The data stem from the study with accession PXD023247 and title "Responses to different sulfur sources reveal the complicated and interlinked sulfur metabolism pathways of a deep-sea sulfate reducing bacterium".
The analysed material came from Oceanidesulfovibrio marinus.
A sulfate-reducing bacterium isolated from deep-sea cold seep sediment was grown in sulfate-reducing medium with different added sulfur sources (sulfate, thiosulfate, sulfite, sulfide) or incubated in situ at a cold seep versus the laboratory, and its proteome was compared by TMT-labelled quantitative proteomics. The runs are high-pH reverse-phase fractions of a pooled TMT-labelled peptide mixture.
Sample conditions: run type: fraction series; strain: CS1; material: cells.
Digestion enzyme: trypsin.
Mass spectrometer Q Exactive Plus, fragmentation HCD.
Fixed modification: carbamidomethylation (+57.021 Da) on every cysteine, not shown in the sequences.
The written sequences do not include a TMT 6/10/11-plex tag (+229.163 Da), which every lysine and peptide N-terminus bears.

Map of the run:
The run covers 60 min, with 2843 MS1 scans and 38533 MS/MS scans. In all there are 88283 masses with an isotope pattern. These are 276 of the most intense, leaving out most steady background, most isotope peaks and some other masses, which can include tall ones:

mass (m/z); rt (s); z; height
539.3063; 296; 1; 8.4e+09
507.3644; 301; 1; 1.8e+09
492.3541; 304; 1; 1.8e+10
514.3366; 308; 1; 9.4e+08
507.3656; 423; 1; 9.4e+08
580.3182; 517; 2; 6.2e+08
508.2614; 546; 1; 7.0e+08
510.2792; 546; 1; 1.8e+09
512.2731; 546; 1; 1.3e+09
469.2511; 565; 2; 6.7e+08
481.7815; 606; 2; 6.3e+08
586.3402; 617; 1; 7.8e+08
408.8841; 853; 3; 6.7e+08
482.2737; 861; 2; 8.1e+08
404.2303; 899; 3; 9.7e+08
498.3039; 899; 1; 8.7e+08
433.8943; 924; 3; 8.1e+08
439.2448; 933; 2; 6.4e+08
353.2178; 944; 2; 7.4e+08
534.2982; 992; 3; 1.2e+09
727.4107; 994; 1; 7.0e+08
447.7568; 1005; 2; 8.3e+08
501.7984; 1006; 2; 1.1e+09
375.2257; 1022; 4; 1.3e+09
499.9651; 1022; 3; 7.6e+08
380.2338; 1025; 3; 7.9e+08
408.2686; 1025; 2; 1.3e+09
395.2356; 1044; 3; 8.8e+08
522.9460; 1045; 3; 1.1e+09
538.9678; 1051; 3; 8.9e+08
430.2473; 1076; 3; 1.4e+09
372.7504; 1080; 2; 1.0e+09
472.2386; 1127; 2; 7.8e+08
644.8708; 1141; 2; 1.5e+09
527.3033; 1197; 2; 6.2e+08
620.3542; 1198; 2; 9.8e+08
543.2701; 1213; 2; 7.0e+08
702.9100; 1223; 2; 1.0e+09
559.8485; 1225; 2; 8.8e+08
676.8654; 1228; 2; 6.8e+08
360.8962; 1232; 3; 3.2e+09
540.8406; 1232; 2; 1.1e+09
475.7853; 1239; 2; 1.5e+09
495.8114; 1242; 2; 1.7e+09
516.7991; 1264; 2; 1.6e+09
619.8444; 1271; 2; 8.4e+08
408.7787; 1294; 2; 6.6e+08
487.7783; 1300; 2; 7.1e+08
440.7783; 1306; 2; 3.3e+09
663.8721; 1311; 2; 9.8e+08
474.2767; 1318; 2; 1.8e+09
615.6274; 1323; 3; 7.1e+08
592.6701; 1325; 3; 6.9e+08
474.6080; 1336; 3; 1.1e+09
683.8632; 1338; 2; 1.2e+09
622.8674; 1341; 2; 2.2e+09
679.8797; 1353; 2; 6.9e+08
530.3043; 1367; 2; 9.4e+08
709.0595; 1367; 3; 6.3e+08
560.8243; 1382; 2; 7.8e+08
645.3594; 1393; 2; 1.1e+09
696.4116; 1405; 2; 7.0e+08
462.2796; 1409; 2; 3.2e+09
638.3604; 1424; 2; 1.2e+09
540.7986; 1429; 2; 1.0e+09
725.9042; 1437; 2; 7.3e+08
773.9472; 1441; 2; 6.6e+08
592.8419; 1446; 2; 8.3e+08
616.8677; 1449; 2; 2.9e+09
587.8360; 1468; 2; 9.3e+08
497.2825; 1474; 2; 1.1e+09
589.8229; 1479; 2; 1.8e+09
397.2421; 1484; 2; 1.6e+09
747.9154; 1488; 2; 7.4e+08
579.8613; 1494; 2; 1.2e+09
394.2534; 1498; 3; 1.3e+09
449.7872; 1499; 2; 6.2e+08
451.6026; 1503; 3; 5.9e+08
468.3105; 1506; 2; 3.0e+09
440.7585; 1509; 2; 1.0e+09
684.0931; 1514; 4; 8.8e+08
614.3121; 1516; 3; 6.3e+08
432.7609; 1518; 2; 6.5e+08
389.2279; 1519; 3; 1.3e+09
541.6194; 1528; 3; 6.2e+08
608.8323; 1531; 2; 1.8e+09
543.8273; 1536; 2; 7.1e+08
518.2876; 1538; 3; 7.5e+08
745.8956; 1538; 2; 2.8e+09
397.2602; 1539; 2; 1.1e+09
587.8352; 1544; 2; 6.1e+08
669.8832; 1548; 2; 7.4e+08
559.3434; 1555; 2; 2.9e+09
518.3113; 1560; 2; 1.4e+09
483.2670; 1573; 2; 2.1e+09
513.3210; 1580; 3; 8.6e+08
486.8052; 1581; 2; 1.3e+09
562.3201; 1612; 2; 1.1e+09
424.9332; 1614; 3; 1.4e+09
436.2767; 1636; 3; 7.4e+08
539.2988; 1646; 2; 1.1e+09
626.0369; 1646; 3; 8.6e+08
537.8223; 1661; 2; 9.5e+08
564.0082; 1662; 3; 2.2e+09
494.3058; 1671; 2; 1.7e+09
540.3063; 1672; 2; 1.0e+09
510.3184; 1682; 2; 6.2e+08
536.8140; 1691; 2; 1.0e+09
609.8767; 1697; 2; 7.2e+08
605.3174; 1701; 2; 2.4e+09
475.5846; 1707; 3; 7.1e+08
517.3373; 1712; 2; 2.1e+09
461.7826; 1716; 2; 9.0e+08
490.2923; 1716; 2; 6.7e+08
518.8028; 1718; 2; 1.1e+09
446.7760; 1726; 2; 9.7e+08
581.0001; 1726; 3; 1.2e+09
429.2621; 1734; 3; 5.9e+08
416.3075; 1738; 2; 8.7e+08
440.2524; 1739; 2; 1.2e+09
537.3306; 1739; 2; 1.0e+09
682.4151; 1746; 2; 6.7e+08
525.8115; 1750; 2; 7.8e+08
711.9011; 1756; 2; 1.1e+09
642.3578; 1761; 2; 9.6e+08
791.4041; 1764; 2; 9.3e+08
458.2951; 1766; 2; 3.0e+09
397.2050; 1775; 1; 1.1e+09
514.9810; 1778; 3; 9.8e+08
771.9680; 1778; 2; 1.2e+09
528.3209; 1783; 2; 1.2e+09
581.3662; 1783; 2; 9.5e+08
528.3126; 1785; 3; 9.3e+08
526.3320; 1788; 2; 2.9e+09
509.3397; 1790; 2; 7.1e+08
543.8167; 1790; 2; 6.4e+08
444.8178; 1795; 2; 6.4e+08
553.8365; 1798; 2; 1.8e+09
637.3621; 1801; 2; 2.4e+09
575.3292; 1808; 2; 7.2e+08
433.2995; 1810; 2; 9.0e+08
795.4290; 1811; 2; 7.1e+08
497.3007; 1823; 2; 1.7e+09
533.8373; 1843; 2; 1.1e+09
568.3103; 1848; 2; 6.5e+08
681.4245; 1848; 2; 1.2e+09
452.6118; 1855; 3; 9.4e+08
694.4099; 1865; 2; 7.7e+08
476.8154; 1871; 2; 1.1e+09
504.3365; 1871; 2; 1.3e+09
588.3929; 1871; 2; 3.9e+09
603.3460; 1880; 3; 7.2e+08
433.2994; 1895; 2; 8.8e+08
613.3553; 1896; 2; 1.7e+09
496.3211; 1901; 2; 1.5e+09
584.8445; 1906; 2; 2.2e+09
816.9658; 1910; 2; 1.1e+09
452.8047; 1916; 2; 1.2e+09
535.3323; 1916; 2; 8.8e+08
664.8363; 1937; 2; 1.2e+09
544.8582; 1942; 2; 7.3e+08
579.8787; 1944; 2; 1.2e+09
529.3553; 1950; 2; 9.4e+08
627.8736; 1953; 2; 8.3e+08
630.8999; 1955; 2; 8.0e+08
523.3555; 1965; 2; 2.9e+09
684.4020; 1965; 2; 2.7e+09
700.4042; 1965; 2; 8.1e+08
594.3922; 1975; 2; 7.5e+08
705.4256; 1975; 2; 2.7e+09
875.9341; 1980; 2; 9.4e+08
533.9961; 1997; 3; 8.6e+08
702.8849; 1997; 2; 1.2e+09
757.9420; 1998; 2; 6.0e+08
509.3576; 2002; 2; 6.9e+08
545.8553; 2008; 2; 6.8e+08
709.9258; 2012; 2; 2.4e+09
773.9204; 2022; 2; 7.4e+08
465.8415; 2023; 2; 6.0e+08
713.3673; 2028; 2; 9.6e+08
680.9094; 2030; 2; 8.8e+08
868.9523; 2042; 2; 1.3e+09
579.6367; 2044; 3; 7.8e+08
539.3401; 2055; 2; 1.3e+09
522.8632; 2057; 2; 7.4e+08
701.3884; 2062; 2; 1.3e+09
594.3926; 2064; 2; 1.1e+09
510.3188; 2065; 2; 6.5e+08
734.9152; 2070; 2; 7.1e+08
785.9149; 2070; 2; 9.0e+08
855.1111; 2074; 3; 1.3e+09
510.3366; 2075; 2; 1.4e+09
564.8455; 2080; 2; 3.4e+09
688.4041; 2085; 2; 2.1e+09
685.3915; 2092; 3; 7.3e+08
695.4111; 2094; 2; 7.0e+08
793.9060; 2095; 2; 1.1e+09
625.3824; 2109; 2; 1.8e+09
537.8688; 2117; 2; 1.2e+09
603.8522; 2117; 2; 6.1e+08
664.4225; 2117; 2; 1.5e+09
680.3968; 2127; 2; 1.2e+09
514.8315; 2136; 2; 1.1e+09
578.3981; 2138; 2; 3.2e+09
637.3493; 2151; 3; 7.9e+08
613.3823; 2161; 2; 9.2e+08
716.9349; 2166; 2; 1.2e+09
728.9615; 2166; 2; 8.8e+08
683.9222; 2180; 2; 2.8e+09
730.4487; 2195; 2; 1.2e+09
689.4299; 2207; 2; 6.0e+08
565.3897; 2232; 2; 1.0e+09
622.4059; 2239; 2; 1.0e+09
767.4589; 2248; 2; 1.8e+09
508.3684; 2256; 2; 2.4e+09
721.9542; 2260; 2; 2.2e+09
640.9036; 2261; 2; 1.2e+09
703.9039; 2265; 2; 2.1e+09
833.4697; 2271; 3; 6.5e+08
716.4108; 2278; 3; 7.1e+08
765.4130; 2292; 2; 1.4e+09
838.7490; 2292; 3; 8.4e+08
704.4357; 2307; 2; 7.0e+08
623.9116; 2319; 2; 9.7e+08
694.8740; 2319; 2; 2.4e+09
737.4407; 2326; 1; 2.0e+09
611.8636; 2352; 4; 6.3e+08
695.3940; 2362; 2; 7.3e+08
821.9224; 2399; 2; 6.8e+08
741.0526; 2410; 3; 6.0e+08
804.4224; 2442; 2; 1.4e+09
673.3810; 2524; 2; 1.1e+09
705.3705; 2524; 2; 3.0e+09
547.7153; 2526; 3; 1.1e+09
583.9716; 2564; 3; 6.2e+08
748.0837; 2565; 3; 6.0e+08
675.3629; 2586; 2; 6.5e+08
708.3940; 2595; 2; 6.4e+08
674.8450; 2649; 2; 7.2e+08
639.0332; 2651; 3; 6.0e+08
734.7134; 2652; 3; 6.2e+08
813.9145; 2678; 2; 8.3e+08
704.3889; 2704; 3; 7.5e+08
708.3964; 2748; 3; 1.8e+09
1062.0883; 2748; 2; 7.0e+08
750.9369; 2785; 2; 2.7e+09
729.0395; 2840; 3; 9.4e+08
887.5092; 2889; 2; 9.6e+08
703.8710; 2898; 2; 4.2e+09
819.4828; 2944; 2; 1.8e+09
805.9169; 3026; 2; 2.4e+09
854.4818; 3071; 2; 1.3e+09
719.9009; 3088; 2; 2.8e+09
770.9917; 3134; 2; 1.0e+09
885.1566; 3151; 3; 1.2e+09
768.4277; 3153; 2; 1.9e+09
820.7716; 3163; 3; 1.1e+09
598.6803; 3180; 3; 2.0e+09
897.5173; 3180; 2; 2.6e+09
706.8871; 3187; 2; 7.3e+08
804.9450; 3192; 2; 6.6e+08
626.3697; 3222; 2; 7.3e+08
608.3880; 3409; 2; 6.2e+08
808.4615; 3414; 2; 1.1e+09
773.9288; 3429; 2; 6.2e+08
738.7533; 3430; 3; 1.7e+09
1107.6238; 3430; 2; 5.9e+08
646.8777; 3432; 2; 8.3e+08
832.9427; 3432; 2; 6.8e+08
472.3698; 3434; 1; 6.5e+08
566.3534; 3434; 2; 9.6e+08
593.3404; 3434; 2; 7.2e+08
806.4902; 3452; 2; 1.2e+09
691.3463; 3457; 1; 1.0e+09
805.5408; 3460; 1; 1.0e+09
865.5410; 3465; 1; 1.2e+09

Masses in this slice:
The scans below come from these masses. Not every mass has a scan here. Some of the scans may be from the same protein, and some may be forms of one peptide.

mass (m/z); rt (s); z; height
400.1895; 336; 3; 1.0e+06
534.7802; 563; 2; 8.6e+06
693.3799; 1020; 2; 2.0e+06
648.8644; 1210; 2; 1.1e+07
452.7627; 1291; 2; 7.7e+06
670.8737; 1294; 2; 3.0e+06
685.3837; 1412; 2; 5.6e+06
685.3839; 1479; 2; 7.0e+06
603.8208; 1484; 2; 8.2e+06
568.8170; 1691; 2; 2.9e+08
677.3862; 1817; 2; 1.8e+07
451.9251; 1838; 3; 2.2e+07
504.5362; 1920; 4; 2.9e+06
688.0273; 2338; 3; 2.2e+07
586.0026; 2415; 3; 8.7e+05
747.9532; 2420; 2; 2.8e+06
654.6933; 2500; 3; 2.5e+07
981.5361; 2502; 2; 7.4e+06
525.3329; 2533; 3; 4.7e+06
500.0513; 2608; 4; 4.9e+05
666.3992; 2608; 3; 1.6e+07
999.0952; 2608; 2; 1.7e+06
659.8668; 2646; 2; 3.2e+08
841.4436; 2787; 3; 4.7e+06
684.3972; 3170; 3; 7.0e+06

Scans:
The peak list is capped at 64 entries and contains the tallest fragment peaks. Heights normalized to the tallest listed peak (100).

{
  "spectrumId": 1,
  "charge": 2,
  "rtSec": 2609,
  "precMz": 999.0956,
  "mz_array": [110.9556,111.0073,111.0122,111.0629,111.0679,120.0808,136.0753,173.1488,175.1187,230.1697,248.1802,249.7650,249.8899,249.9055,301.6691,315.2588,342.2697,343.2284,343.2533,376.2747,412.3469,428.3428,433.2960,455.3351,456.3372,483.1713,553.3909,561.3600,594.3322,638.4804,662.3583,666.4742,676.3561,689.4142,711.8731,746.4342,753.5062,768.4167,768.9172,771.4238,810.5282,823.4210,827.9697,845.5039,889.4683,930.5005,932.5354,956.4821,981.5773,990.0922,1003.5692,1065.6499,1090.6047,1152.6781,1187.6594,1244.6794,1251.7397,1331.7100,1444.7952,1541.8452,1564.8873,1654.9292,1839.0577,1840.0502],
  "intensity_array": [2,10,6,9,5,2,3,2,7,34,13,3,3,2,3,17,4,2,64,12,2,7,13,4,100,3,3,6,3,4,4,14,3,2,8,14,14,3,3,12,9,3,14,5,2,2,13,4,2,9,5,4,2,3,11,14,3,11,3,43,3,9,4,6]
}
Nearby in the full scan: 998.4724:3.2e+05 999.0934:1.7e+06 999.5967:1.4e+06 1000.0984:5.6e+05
Sequences that fit:
  ILPLSGPSASVGQQGK - 0.99
Fragment annotation: 456.34 = b2 | 343.25 = b1 | 1541.85 = y14 | 230.17 = intact tag | 315.26 = a1 | 827.97 = y15 2+ | 746.43 = y5 | 1244.68 = y11 | 753.51 = b5 | 666.47 = b4 | 433.30 = y2 | 932.54 = y7 | 376.27 = y1 | 771.42 = y14 2+ | 1331.71 = y12 | 1187.66 = y10 | 810.53 = b6 | 990.09 = precursor-H2O 2+ | 1654.93 = y15 | 428.34 = a2 | 561.36 = y3 | 845.50 = y6 | 1003.57 = y8 | 638.48 = a4 | 1065.65 = b9 | 594.33 = y10 2+ | 1152.68 = b10 | 553.39 = b3 | 1251.74 = b11 | 1444.80 = y13 | 1564.89 = b14 | 689.41 = y4 | 1090.60 = y9

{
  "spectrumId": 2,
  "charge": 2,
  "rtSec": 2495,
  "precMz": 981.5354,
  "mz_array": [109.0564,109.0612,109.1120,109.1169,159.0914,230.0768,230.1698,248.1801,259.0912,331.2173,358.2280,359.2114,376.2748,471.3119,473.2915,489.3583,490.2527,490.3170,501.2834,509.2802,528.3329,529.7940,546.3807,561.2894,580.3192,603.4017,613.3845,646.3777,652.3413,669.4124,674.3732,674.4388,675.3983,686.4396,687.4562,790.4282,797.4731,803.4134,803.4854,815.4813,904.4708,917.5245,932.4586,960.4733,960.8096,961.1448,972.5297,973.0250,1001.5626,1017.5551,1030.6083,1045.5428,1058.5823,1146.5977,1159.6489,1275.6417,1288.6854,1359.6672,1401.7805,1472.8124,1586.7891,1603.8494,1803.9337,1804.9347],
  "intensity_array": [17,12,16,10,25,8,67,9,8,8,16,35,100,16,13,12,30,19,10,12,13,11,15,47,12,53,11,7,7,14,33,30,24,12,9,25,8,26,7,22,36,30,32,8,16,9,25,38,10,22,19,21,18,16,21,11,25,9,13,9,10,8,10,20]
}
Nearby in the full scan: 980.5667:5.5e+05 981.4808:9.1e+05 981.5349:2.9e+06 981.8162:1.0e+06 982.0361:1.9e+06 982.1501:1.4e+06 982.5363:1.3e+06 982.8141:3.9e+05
Sequences that fit:
  EMAIEEINEAGGIK - 0.99
Fragment annotation: 376.27 = y1 | 230.17 = intact tag | 603.40 = y4 | 561.29 = b3 | 973.03 = precursor-NH3 2+ | 359.21 = b1 | 674.37 = b4 | 932.46 = b6 | 674.44 = y5 | 490.25 = b2 | 917.52 = y7 | 803.41 = b5 | 972.53 = precursor-H2O 2+ | 1288.69 = y10 | 1045.54 = b7 | 1159.65 = y9 | 1030.61 = y8 | 546.38 = y3 | 1401.78 = y11 | 489.36 = y2 | 1586.79 = b13 | 1472.81 = y12 | 1359.67 = b10 | 259.09 = int(EE) | 331.22 = a1 | 1603.85 = y13 | 646.38 = a4 | 803.49 = y6

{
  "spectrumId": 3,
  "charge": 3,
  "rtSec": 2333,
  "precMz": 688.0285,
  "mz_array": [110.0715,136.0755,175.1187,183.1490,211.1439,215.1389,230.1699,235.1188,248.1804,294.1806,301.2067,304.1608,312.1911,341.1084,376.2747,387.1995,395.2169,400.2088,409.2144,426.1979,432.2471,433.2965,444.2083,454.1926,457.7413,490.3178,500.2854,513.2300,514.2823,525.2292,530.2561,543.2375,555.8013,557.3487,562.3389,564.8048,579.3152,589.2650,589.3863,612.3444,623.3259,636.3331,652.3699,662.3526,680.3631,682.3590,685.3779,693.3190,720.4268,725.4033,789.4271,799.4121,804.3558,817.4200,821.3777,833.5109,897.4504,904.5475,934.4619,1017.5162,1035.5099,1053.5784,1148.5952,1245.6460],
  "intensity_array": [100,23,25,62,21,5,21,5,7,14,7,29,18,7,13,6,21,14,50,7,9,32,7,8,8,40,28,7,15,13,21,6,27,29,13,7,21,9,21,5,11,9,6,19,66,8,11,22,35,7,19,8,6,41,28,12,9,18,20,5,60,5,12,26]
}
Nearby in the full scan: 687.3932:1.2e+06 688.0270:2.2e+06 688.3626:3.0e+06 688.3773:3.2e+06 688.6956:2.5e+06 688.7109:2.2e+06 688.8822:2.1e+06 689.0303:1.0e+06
Sequences that fit:
  AMFTHPITIQYPEER - 0.99
Fragment annotation: 110.07 = imm H | 680.36 = b4 | 183.15 = int(PI-CO) | 1035.51 = y8 | 409.21 = b5 2+ | 817.42 = b5 | 304.16 = y2 | 821.38 = y6 | 555.80 = b8-H2O 2+ | 1245.65 = y10 | 175.12 = y1 | 136.08 = imm Y | 693.32 = y5 | 579.32 = b3 | 230.17 = intact tag | 211.14 = int(PI) | 530.26 = y4 | 934.46 = y7 | 789.43 = a5 | 662.35 = b4-H2O | 312.19 = int(PIT) | 514.28 = b7 2+ | 294.18 = int(PIT-H2O) | 400.21 = b5-H2O 2+ | 1148.60 = y9 | 685.38 = b10 2+ | 623.33 = y10 2+ | 432.25 = b2 | 457.74 = b6 2+ | 799.41 = b5-H2O | 301.21 = b1 | 513.23 = y4-NH3 | 564.80 = b8 2+ | 652.37 = a4 | 804.36 = y6-NH3 | 612.34 = b9-H2O 2+ | 235.12 = int(HP) | 215.14 = int(IT)

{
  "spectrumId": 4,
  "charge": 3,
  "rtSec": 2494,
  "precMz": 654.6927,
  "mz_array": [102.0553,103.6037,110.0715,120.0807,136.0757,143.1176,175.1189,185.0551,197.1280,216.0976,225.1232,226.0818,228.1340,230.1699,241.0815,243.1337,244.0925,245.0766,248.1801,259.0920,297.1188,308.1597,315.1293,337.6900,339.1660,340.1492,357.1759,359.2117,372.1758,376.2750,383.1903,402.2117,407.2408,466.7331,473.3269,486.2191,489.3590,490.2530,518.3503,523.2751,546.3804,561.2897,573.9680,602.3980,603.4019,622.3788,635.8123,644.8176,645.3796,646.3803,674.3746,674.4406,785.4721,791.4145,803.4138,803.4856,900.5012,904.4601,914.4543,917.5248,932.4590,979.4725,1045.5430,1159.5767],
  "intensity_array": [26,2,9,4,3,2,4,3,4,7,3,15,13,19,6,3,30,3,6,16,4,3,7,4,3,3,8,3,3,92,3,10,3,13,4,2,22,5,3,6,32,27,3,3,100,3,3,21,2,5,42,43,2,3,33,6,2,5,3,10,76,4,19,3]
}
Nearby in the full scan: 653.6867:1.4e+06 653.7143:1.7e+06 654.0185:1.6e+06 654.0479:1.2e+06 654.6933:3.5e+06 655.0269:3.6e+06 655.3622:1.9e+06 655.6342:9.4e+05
Same neutral mass as scan 2, in a different charge state and at about the same time. The peaks in common include that scan's b7, y1, y2, y3, y4, y5, y6 and y7.
Sequences that fit:
  EMAIEEINEAGGIK - 0.99
Fragment annotation: 603.40 = y4 | 376.28 = y1 | 932.46 = b6 | 674.44 = y5 | 674.37 = b4 | 803.41 = b5 | 546.38 = y3 | 244.09 = int(NE) | 561.29 = b3 | 102.06 = imm E | 489.36 = y2 | 1045.54 = b7 | 230.17 = intact tag | 259.09 = int(EE) | 226.08 = int(NE-H2O) | 228.13 = int(IN) | 917.52 = y7 | 357.18 = int(EIN) | 216.10 = int(NE-CO) | 315.13 = int(NEA) | 803.49 = y6 | 241.08 = int(EE-H2O) | 490.25 = b2 | 646.38 = a4 | 904.46 = a6 | 297.12 = int(NEA-H2O) | 243.13 = int(IE) | 339.17 = int(EIN-H2O) | 372.18 = int(IEE) | 914.45 = b6-H2O | 359.21 = b1 | 1159.58 = b8 | 225.12 = int(IE-H2O) | 785.47 = y6-H2O | 486.22 = int(EEIN) | 900.50 = y7-NH3

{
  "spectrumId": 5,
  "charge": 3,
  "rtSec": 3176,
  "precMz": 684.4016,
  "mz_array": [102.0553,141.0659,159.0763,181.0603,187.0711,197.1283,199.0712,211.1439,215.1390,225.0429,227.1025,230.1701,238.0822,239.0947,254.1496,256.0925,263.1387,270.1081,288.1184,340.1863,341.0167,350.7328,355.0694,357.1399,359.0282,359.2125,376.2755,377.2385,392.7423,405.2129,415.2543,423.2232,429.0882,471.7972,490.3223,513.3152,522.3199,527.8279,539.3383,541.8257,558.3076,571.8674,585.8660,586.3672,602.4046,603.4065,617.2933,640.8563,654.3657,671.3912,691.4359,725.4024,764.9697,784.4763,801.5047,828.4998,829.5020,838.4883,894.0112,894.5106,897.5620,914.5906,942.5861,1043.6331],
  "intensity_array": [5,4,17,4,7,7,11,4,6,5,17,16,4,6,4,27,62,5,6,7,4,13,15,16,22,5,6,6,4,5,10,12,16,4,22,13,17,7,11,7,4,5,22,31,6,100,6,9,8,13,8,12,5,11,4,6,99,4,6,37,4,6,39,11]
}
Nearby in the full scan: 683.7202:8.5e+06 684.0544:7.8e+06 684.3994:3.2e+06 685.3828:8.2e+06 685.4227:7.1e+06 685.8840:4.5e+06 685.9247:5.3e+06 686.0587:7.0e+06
Sequences that fit:
  AADAILLTNTLADYK - 0.90
Fragment annotation: 230.17 = intact tag | 671.39 = b5 | 725.40 = y4 | 784.48 = b6 | 539.34 = y2 | 654.37 = y3 | 376.28 = y1 | 558.31 = b4 | 838.49 = y5 | 897.56 = b7

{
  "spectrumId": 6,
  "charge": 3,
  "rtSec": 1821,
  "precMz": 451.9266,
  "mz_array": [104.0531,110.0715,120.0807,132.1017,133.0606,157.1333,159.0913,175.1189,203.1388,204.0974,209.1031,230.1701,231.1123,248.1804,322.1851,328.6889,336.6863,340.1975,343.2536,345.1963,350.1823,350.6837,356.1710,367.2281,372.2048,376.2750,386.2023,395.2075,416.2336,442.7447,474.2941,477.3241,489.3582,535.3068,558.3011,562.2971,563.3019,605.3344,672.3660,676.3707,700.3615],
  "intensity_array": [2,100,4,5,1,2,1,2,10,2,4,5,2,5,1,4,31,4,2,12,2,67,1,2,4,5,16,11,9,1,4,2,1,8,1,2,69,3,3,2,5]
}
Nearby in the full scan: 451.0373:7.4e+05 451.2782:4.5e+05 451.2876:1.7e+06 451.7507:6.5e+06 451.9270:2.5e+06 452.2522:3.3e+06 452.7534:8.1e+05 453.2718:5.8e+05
Sequences that fit:
  LMMASNTK - 0.90
Fragment annotation: 230.17 = intact tag | 376.28 = y1 | 474.29 = b2 | 605.33 = b3 | 343.25 = b1 | 477.32 = y2 | 676.37 = b4 | 104.05 = imm M

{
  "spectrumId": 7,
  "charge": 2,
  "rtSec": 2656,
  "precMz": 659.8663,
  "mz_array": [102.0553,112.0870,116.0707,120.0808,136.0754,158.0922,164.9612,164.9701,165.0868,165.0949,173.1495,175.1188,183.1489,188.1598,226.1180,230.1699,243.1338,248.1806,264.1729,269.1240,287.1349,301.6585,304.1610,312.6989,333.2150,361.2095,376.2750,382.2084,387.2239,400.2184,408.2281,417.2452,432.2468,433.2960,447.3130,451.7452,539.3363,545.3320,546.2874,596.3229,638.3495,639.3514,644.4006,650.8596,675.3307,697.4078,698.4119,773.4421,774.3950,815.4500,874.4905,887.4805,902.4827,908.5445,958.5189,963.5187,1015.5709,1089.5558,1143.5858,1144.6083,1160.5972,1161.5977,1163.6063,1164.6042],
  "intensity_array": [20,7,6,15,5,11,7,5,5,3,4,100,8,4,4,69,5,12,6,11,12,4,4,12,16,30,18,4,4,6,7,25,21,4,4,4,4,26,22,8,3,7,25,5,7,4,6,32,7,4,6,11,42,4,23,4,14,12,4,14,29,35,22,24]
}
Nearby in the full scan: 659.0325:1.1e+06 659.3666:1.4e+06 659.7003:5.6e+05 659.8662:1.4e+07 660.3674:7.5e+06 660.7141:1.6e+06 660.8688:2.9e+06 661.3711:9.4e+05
Sequences that fit:
  MALVEELER - 0.99
Fragment annotation: 175.12 = y1 | 230.17 = intact tag | 902.48 = b6 | 773.44 = b5 | 361.21 = b1 | 545.33 = b3 | 644.40 = b4 | 417.25 = y3 | 958.52 = y8 | 546.29 = y4 | 432.25 = b2 | 102.06 = imm E | 333.22 = a1 | 1144.61 = b8 | 1015.57 = b7 | 287.13 = y2-NH3 | 158.09 = y1-NH3 | 887.48 = y7 | 774.40 = y6 | 675.33 = y5 | 112.09 = imm R-NH3 | 874.49 = a6 | 400.22 = y3-NH3 | 650.86 = precursor-H2O 2+ | 243.13 = int(EL) | 304.16 = y2

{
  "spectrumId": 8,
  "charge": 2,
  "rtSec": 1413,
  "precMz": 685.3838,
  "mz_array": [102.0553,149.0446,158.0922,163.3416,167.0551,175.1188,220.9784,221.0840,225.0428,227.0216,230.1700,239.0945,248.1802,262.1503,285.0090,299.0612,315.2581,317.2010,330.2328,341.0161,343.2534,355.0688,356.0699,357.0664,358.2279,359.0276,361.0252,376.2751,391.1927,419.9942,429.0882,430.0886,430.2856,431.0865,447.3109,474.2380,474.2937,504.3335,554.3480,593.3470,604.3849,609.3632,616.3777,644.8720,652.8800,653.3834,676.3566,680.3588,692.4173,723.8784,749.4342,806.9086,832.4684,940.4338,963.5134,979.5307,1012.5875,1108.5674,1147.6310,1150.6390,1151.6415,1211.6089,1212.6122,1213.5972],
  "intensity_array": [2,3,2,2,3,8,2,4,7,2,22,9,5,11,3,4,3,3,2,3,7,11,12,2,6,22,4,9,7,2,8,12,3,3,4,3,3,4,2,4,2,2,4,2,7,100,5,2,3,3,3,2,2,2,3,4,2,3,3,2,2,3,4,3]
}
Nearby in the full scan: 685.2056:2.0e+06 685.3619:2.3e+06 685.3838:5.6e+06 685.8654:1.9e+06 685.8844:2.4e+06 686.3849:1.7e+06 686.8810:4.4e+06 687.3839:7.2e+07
Against scan 6, this peptide measures about 16.00 Da heavier. The peaks in common include that scan's b1, b2 and y1.
Sequences that fit:
  LMM[Oxidation]ASNTK - 0.85
Fragment annotation: 653.38 = precursor-CH4SO 2+ | 230.17 = intact tag | 376.28 = y1 | 343.25 = b1 | 593.35 = a3 | 963.51 = y7-CH4SO | 315.26 = a1 | 474.29 = b2 | 749.43 = y5 | 832.47 = y6-CH4SO

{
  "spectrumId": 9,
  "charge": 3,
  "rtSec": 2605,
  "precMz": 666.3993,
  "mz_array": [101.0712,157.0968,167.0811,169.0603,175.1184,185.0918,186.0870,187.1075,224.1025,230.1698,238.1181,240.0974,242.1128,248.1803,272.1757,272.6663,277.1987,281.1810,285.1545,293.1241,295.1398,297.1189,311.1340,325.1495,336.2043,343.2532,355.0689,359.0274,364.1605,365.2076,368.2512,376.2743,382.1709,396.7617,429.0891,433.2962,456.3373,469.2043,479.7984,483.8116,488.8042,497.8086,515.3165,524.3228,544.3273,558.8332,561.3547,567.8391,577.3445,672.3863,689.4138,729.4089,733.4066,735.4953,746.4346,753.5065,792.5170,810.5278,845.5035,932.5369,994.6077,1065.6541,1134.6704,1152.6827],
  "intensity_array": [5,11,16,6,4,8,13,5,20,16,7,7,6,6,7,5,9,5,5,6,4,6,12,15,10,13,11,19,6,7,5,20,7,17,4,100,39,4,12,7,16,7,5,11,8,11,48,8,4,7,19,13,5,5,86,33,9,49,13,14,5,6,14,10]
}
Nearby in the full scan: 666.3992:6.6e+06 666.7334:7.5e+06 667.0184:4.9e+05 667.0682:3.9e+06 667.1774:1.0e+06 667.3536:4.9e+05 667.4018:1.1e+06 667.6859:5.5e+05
The same neutral mass as scan 1, in a different charge state and at about the same time. The peaks in common include that scan's b10, y1, y2, y3, y4, y5, y6 and y7.
Sequences that fit:
  ILPLSGPSASVGQQGK - 0.99
Fragment annotation: 433.30 = y2 | 746.43 = y5 | 810.53 = b6 | 561.35 = y3 | 456.34 = b2 | 753.51 = b5 | 376.27 = y1 | 224.10 = int(SGP-H2O) | 689.41 = y4 | 230.17 = intact tag | 167.08 = int(PS-H2O) | 932.54 = y7 | 1134.67 = b10-H2O | 343.25 = b1 | 729.41 = y5-NH3 | 186.09 = int(GQ) | 845.50 = y6 | 157.10 = int(VG) | 1152.68 = b10 | 792.52 = b6-H2O | 544.33 = y3-NH3 | 185.09 = int(PS) | 672.39 = y4-NH3 | 365.21 = y5-NH3 2+ | 242.11 = int(SGP) | 1065.65 = b9 | 272.67 = y3-NH3 2+ | 994.61 = b8 | 735.50 = b5-H2O | 101.07 = imm Q | 187.11 = int(SV) | 281.18 = y3 2+ | 285.15 = int(VGQ)

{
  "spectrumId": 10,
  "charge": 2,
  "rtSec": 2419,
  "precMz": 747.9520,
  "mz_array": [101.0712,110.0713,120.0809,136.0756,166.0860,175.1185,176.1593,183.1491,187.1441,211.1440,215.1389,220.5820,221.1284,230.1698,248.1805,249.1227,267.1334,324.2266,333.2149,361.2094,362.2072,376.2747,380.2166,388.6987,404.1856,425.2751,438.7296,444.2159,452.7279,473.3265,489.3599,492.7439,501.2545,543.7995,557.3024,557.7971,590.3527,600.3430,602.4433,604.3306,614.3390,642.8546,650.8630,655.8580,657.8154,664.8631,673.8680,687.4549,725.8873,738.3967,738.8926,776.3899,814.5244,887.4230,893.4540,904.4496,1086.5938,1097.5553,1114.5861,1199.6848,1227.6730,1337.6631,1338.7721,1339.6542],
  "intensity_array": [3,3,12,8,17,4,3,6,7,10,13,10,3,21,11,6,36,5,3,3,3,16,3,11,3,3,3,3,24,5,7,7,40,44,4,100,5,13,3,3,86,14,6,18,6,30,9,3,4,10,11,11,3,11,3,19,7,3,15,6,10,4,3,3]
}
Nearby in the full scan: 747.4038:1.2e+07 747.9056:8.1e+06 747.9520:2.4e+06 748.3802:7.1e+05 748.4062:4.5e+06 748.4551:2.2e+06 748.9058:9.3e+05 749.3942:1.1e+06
Sequences that fit:
  MGSVSTTLLK - 0.55
Fragment annotation: 230.17 = intact tag | 376.27 = y1 | 489.36 = y2 | 602.44 = y3 | 604.33 = b4 | 361.21 = b1 | 893.45 = b7 | 333.21 = a1

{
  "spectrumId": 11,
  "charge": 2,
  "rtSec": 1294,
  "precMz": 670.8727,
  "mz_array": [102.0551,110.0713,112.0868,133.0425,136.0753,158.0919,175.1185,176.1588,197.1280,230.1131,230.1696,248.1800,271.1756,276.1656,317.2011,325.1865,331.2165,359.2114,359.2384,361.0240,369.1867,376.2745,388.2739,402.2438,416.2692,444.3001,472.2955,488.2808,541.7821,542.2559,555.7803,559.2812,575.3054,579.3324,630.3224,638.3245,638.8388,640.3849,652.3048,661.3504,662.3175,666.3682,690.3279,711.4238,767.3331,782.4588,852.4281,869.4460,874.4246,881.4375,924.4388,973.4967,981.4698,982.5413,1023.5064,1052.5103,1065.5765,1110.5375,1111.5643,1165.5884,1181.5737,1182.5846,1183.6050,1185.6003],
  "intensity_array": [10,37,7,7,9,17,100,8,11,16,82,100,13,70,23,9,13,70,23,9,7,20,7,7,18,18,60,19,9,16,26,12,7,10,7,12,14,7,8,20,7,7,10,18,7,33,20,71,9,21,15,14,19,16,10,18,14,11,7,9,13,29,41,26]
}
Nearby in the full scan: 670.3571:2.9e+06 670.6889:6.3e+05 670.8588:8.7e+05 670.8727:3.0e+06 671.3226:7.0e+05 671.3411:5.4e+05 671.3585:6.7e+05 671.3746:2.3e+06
Sequences that fit:
  ELPAAAPGETR - 0.99
Fragment annotation: 175.12 = y1 | 230.17 = intact tag | 869.45 = y9 | 359.21 = b1 | 276.17 = y2 | 472.30 = b2 | 782.46 = b6 | 444.30 = a2 | 711.42 = b5 | 158.09 = y1-NH3 | 542.26 = y5-NH3 | 1065.58 = b9 | 331.22 = a1 | 559.28 = y5 | 102.06 = imm E | 640.38 = b4 | 112.09 = imm R-NH3 | 630.32 = y6
Probable co-eluting peptide: VMDDMTSTGR, 2+, precursor 671.32. Ions: 575.31 = b3 | 652.30 = y6 | 690.33 = b4 | 767.33 = y7

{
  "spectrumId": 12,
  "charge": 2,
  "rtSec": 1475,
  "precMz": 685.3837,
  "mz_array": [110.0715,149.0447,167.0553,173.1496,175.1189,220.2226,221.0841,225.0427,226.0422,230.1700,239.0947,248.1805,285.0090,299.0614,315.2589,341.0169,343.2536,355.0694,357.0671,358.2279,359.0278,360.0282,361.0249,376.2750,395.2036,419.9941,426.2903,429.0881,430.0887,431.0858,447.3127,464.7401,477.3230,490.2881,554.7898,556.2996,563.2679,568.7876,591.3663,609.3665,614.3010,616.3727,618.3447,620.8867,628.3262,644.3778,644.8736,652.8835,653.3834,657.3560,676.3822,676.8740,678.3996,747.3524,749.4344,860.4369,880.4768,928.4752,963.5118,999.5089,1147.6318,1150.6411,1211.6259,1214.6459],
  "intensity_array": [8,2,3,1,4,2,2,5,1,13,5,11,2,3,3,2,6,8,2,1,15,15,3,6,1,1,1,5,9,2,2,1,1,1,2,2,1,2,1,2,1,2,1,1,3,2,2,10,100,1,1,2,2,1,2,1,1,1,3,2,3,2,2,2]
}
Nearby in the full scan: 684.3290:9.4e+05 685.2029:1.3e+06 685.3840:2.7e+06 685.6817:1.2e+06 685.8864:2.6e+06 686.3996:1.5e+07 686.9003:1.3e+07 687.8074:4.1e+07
Same precursor as scan 8. A modification may sit on another residue here, which would move the fragments between the two sites. Shared peaks include scan 8's b1, y1 and y5.
Sequences that fit:
  LM[Oxidation]MASNTK - 0.90
Fragment annotation: 653.38 = precursor-CH4SO 2+ | 230.17 = intact tag | 343.25 = b1 | 376.28 = y1 | 315.26 = a1 | 963.51 = y7-CH4SO | 678.40 = y4 | 749.43 = y5 | 676.87 = precursor-NH3 2+ | 591.37 = y3 | 676.38 = precursor-H2O 2+ | 880.48 = y6 | 490.29 = b2 | 426.29 = b2-CH4SO | 477.32 = y2

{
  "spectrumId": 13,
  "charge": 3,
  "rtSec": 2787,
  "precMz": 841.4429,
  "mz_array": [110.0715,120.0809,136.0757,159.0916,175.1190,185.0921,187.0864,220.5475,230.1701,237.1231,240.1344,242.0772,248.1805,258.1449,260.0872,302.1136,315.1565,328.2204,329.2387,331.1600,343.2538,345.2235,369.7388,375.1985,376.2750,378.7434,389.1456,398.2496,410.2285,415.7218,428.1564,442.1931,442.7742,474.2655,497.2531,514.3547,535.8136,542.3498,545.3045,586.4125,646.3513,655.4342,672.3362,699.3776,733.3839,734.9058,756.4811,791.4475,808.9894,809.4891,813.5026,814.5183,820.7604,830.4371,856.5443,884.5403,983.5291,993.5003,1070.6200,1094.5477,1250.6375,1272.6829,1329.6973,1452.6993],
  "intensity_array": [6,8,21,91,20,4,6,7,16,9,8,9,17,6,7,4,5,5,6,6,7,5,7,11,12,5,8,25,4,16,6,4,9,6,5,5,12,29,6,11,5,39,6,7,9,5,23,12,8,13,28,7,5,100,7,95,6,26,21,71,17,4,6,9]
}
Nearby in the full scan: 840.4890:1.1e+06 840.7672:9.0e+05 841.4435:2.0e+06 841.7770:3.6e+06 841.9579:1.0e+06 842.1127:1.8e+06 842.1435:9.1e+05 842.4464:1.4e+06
Sequences that fit:
  VNVITGAWN[Deamidated]SGVTYPSTAVAER - 0.95
Fragment annotation: 830.44 = y8 | 884.54 = b7 | 159.09 = imm W | 1094.55 = y10 | 655.43 = b4 | 542.35 = b3 | 813.50 = b6 | 993.50 = y9 | 756.48 = b5 | 136.08 = imm Y | 1070.62 = b8 | 175.12 = y1 | 1250.64 = y12 | 415.72 = y8 2+ | 230.17 = intact tag | 375.20 = y3 | 733.38 = y7 | 1452.70 = y14 | 242.08 = int(N[Deamidated]SG-H2O) | 389.15 = int(WN[Deamidated]S) | 240.13 = int(GVT-H2O) | 856.54 = a7 | 260.09 = int(N[Deamidated]SG) | 1329.70 = b11 | 545.30 = y5 | 258.14 = int(GVT) | 474.27 = y4 | 329.24 = b1 | 646.35 = y6 | 514.35 = a3 | 497.25 = y9 2+ | 302.11 = int(WN[Deamidated]) | 185.09 = int(PS) | 1272.68 = b10

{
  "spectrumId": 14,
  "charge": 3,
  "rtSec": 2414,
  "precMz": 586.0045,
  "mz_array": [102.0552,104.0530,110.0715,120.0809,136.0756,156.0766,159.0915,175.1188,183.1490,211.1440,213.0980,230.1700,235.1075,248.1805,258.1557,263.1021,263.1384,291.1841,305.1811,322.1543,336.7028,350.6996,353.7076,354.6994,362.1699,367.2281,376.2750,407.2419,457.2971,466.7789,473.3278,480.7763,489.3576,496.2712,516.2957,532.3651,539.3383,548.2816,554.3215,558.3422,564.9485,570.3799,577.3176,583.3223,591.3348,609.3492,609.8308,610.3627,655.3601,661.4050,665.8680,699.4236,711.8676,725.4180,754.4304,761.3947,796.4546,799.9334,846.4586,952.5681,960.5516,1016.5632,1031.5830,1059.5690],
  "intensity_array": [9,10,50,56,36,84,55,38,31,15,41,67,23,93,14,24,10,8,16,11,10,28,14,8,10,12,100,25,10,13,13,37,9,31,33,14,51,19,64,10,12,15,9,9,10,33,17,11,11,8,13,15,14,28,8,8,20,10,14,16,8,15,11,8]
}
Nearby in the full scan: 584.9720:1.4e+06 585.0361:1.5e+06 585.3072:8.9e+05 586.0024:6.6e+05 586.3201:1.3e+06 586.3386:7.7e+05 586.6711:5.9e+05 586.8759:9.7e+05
Sequences that fit:
  RGQELFAWYK - 0.99
Fragment annotation: 376.28 = y1 | 230.17 = intact tag | 554.32 = b3-NH3 | 120.08 = imm F | 159.09 = imm W | 539.34 = y2 | 480.78 = b6 2+ | 136.08 = imm Y | 516.30 = b7 2+ | 350.70 = b4 2+ | 725.42 = y3 | 407.24 = b5 2+ | 796.45 = y4 | 1031.58 = b7 | 102.06 = imm E | 960.55 = b6 | 354.70 = y3-NH3 2+

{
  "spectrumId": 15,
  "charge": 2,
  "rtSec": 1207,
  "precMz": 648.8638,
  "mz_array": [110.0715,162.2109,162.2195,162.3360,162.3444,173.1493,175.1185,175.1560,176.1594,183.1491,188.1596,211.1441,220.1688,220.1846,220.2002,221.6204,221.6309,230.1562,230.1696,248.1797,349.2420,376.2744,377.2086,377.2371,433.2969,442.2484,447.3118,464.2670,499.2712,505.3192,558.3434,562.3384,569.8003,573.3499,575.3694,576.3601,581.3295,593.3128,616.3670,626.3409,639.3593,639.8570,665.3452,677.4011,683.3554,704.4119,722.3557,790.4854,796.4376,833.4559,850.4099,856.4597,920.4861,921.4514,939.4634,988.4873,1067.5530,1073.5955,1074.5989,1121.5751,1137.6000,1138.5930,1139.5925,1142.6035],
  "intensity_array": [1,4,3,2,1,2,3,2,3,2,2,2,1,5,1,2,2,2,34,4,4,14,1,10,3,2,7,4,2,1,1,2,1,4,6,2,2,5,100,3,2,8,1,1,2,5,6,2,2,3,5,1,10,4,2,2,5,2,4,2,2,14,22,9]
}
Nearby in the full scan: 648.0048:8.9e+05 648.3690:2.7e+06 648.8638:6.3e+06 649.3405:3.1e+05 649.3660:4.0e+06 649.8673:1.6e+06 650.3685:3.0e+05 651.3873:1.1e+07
Sequences that fit:
  FSEEQAK - 0.99
Fragment annotation: 230.17 = intact tag | 376.27 = y1 | 377.24 = b1 | 920.49 = y6 | 639.86 = precursor-H2O 2+ | 447.31 = y2 | 575.37 = y3 | 722.36 = b4 | 593.31 = b3 | 704.41 = y4 | 850.41 = b5 | 349.24 = a1 | 921.45 = b6 | 464.27 = b2 | 833.46 = y5 | 558.34 = y3-NH3

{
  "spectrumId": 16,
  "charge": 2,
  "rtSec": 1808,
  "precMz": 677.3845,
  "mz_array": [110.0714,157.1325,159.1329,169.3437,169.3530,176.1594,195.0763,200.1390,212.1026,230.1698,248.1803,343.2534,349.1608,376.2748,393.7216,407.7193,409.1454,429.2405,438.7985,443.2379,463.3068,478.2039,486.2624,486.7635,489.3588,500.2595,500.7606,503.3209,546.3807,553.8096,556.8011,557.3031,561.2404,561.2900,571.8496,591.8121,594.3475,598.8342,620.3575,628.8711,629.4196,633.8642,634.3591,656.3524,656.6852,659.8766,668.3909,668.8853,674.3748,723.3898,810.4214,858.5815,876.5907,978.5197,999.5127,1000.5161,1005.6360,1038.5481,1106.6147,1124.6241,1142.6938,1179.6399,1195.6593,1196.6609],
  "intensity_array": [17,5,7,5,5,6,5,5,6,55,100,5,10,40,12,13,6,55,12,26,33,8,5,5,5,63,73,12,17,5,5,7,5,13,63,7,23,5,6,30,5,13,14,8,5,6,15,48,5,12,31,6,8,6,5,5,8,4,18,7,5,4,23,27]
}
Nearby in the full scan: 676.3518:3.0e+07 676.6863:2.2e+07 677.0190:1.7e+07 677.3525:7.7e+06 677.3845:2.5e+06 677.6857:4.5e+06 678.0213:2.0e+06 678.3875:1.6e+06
Sequences that fit:
  LMMASNTK - 0.85
Fragment annotation: 230.17 = intact tag | 668.89 = precursor-NH3 2+ | 376.27 = y1 | 668.39 = precursor-H2O 2+ | 343.25 = b1

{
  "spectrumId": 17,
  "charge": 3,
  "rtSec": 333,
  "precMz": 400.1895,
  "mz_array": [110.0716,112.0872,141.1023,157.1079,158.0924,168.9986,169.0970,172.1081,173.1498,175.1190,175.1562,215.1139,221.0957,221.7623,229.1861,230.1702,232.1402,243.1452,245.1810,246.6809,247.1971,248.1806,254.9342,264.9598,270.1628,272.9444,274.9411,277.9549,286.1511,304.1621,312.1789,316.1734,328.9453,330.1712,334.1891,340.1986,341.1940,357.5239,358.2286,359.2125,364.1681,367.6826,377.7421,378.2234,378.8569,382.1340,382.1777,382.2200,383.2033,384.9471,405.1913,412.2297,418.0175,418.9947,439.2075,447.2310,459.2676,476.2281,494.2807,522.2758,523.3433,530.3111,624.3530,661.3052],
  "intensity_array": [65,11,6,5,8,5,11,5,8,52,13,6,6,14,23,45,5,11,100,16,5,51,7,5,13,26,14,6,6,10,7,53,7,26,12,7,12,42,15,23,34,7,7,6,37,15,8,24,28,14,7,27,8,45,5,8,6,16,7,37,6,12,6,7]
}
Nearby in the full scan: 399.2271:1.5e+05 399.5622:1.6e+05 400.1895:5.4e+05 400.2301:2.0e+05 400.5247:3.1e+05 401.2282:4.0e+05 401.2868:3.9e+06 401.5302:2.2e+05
Sequences that fit:
  EYHAM[Oxidation]M[Oxidation]R - 0.98
Fragment annotation: 110.07 = imm H | 175.12 = y1 | 230.17 = intact tag | 378.86 = precursor-CH4SO 3+ | 522.28 = b2 | 330.17 = b3 2+ | 359.21 = b1 | 476.23 = y4-CH4SO | 112.09 = imm R-NH3 | 158.09 = y1-NH3 | 494.28 = a2 | 405.19 = y3-CH4SO | 439.21 = b5 2+ | 157.11 = y1-H2O

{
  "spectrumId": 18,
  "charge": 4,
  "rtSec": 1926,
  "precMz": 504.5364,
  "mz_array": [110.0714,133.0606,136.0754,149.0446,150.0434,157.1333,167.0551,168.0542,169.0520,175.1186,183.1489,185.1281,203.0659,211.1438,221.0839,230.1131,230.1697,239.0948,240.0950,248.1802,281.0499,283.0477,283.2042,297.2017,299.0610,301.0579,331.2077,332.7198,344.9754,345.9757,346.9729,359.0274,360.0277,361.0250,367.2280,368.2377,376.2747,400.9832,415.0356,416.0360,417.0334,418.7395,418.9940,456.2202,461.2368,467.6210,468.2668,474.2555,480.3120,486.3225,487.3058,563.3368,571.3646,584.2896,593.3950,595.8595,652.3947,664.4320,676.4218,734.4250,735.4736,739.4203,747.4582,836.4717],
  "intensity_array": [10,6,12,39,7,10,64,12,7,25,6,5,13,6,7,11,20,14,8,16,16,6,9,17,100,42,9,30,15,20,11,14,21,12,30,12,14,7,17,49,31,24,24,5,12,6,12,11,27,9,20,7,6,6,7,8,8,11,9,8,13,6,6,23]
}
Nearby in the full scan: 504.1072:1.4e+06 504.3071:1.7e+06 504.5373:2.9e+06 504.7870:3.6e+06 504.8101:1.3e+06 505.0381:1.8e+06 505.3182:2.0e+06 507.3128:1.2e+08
Sequences that fit:
  HILAAISDEPSALHGVR - 0.99
Fragment annotation: 367.23 = b1 | 332.72 = b4 2+ | 480.31 = b2 | 175.12 = y1 | 418.74 = y8 2+ | 836.47 = y8 | 230.17 = intact tag | 297.20 = b3 2+ | 735.47 = b5 | 468.27 = y4 | 368.24 = b5 2+ | 474.26 = y9-H2O 2+ | 664.43 = b4 | 110.07 = imm H | 331.21 = y3 | 593.40 = b3 | 584.29 = y11 2+ | 739.42 = y7

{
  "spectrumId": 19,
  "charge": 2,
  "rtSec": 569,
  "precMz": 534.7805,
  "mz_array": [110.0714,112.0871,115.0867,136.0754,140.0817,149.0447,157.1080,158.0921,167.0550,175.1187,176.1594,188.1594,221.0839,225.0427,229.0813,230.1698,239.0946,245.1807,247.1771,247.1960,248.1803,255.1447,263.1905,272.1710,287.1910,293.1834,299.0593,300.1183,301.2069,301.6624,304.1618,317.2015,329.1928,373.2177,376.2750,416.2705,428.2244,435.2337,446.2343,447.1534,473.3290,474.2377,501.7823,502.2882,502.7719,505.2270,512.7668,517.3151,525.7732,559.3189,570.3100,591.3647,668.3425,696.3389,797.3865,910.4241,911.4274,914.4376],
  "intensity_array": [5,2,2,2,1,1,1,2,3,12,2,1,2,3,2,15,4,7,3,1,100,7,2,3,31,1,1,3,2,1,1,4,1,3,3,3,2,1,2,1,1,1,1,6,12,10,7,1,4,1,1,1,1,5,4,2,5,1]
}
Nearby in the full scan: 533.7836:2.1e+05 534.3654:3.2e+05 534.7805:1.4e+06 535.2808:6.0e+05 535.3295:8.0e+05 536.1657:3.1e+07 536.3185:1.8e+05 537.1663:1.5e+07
Sequences that fit:
  SYSETPR - 0.30
Fragment annotation: 230.17 = intact tag | 175.12 = y1 | 255.14 = y2-NH3 | 696.34 = b4 | 317.20 = b1 | 525.77 = precursor-H2O 2+ | 797.39 = b5 | 373.22 = y3 | 272.17 = y2 | 158.09 = y1-NH3 | 112.09 = imm R-NH3 | 136.08 = imm Y | 668.34 = a4 | 157.11 = y1-H2O

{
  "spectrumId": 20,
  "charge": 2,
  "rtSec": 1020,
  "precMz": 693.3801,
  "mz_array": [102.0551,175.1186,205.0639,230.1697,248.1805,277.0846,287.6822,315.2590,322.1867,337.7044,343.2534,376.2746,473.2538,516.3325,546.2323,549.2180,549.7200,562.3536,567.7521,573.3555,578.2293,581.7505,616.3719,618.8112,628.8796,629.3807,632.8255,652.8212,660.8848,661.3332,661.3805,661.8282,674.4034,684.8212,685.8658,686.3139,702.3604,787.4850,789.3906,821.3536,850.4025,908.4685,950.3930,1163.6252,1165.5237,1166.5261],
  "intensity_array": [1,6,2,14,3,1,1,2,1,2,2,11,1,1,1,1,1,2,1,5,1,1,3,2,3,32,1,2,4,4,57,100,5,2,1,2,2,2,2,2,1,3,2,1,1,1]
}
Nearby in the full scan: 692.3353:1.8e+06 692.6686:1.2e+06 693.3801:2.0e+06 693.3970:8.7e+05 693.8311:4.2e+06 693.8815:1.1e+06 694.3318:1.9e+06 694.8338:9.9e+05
Sequences that fit:
  LM[Oxidation]M[Oxidation]ASNTK - 0.90
Fragment annotation: 661.38 = y4-NH3 | 230.17 = intact tag | 376.27 = y1 | 573.36 = y3-H2O | 343.25 = b1 | 315.26 = a1

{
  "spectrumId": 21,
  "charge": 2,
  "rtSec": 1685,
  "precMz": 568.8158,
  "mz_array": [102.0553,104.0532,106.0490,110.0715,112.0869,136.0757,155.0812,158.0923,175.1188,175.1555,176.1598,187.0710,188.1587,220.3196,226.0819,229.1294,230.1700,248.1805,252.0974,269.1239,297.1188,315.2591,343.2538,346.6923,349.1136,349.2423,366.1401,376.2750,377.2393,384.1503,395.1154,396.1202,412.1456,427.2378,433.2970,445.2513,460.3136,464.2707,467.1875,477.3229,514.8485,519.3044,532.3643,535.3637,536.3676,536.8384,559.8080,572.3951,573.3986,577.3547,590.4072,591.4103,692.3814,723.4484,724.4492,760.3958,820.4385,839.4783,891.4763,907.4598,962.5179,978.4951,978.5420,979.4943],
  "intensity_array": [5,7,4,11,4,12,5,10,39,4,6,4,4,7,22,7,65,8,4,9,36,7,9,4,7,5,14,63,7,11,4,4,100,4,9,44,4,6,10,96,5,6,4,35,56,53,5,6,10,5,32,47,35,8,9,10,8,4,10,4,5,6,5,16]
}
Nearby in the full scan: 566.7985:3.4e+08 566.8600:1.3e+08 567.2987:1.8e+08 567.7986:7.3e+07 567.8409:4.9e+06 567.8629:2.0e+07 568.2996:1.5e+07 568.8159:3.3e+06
Sequences that fit:
  FSLDQAAR - 0.99
Fragment annotation: 230.17 = intact tag | 445.25 = y4 | 175.12 = y1 | 692.38 = b4 | 760.40 = y7 | 158.09 = y1-NH3 | 891.48 = b6 | 820.44 = b5 | 377.24 = b1 | 229.13 = y2-NH3 | 464.27 = b2 | 349.24 = a1 | 577.35 = b3 | 559.81 = precursor-H2O 2+ | 962.52 = b7 | 427.24 = y4-H2O | 112.09 = imm R-NH3

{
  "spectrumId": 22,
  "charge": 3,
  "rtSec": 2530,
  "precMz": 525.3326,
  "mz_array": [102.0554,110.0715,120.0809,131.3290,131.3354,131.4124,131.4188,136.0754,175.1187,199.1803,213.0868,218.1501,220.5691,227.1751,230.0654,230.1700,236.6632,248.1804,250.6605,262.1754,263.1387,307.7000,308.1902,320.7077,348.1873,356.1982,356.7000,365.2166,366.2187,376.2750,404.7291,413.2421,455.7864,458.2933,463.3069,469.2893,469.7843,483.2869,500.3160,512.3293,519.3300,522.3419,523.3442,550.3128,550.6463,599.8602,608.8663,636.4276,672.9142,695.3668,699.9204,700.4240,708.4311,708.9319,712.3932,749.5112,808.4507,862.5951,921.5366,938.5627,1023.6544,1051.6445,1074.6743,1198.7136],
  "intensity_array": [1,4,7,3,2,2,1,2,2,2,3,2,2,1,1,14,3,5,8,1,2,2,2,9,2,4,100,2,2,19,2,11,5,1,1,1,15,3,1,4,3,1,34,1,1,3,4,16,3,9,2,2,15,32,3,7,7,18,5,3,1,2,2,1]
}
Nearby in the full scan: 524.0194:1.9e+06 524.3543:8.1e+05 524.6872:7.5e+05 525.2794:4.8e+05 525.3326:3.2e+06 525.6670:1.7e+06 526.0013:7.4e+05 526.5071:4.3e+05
Sequences that fit:
  NRPDLLIFK - 0.99
Fragment annotation: 356.70 = b4 2+ | 523.34 = y2 | 376.28 = y1 | 862.60 = y5 | 636.43 = y3 | 469.78 = b6 2+ | 230.17 = intact tag | 413.24 = b5 2+ | 695.37 = b4-NH3 | 250.66 = b2 2+ | 808.45 = b5-NH3 | 749.51 = y4 | 120.08 = imm F | 921.54 = b6-NH3 | 483.29 = b2-NH3 | 599.86 = b8 2+ | 213.09 = int(PD) | 712.39 = b4 | 519.33 = precursor-H2O 3+ | 938.56 = b6 | 199.18 = int(LL-CO) | 404.73 = b5-NH3 2+ | 348.19 = b4-NH3 2+ | 1074.67 = y7 | 1051.64 = b7 | 500.32 = b2 | 227.18 = int(LL) | 262.18 = y2 2+ | 1023.65 = a7 | 1198.71 = b8

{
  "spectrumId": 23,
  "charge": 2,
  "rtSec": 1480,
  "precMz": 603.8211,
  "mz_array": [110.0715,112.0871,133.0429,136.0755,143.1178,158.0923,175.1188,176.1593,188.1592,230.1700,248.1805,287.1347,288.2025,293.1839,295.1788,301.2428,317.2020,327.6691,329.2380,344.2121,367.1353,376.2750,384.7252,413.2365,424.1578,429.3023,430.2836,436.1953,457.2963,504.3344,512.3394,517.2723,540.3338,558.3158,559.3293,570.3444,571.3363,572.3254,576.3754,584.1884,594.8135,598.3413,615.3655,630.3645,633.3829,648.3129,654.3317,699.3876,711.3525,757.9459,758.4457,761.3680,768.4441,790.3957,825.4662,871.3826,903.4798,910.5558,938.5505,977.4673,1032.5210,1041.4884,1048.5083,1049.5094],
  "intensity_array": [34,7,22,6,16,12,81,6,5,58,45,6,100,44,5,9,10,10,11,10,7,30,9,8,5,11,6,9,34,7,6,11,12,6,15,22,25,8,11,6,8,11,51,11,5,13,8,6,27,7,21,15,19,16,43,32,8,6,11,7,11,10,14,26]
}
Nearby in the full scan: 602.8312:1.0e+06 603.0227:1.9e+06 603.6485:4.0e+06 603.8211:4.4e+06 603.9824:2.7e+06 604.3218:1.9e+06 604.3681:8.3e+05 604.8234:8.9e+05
Sequences that fit:
  SLEACLER - 0.99
Fragment annotation: 175.12 = y1 | 230.17 = intact tag | 133.04 = imm C(cam) | 790.40 = b5 | 559.33 = b3 | 648.31 = y5 | 158.09 = y1-NH3 | 630.36 = b4 | 1032.52 = b7 | 317.20 = b1 | 594.81 = precursor-H2O 2+ | 903.48 = b6 | 112.09 = imm R-NH3 | 287.13 = y2-NH3 | 430.28 = b2

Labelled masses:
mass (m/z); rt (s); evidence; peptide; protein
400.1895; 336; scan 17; EYHAM[Oxidation]M[Oxidation]R; C4-type zinc ribbon domain-containing protein (A0A6P1ZM74)
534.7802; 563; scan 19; SYSETPR (only a guess); TolC family protein (A0A6P1ZLE0), if the peptide is right
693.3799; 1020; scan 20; LM[Oxidation]M[Oxidation]ASNTK; C4-type zinc ribbon domain-containing protein (A0A6P1ZM74)
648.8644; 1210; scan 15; FSEEQAK; TolC family protein (A0A6P1ZLE0)
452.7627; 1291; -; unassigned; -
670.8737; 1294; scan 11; ELPAAAPGETR; treZ
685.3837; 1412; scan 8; LMM[Oxidation]ASNTK; C4-type zinc ribbon domain-containing protein (A0A6P1ZM74)
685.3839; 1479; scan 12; LM[Oxidation]MASNTK; C4-type zinc ribbon domain-containing protein (A0A6P1ZM74)
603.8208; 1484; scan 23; SLEACLER; TolC family protein (A0A6P1ZLE0)
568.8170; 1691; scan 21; FSLDQAAR; Universal stress protein (A0A6P1ZC84)
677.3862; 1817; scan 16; LMMASNTK; C4-type zinc ribbon domain-containing protein (A0A6P1ZM74)
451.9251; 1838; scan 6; LMMASNTK; C4-type zinc ribbon domain-containing protein (A0A6P1ZM74)
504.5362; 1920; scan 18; HILAAISDEPSALHGVR; Universal stress protein (A0A6P1ZC84)
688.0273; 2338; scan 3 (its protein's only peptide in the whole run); AMFTHPITIQYPEER; nuoI (rests on one peptide)
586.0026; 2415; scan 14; RGQELFAWYK; treZ
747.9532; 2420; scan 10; MGSVSTTLLK (uncertain); Universal stress protein (A0A6P1ZC84), if the peptide is right
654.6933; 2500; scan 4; EMAIEEINEAGGIK; ABC transporter substrate-binding protein (A0ABX6NI48)
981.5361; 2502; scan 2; EMAIEEINEAGGIK; ABC transporter substrate-binding protein (A0ABX6NI48)
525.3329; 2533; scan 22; NRPDLLIFK; TolC family protein (A0A6P1ZLE0)
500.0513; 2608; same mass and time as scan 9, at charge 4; ILPLSGPSASVGQQGK; ABC transporter substrate-binding protein (A0ABX6NI48)
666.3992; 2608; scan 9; ILPLSGPSASVGQQGK; ABC transporter substrate-binding protein (A0ABX6NI48)
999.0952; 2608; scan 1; ILPLSGPSASVGQQGK; ABC transporter substrate-binding protein (A0ABX6NI48)
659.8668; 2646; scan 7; MALVEELER; C4-type zinc ribbon domain-containing protein (A0A6P1ZM74)
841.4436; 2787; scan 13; VNVITGAWN[Deamidated]SGVTYPSTAVAER; ABC transporter substrate-binding protein (A0ABX6NI48)
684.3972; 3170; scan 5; AADAILLTNTLADYK; ABC transporter substrate-binding protein (A0ABX6NI48)

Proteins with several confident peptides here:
- Scans 1, 2, 4, 5, 9 and 13: 4 peptides of ABC transporter substrate-binding protein (E8L03_12700, A0ABX6NI48). These scans cover residues 35-50, 54-67, 101-122 and 239-253 of its 411 residues.
- Scans 6, 7, 8, 12, 16, 17 and 20: 3 peptides of C4-type zinc ribbon domain-containing protein (DQK91_07110, A0A6P1ZM74). These scans cover residues 84-98 and 115-123 of its 265 residues.
- Scans 11 and 14: 2 peptides of Malto-oligosyltrehalose trehalohydrolase (treZ, A0A6P1ZES5). These scans cover residues 500-509 and 517-527 of its 604 residues.
- Scans 15, 22 and 23: 3 peptides of TolC family protein (DQK91_01455, A0A6P1ZLE0). These scans cover residues 191-197, 310-317 and 321-329 of its 513 residues. Scan 19 may belong here too.
- Scans 18 and 21: 2 peptides of Universal stress protein (DQK91_17600, A0A6P1ZC84). These scans cover residues 7-23 and 65-72 of its 280 residues. Scan 10 may belong here too.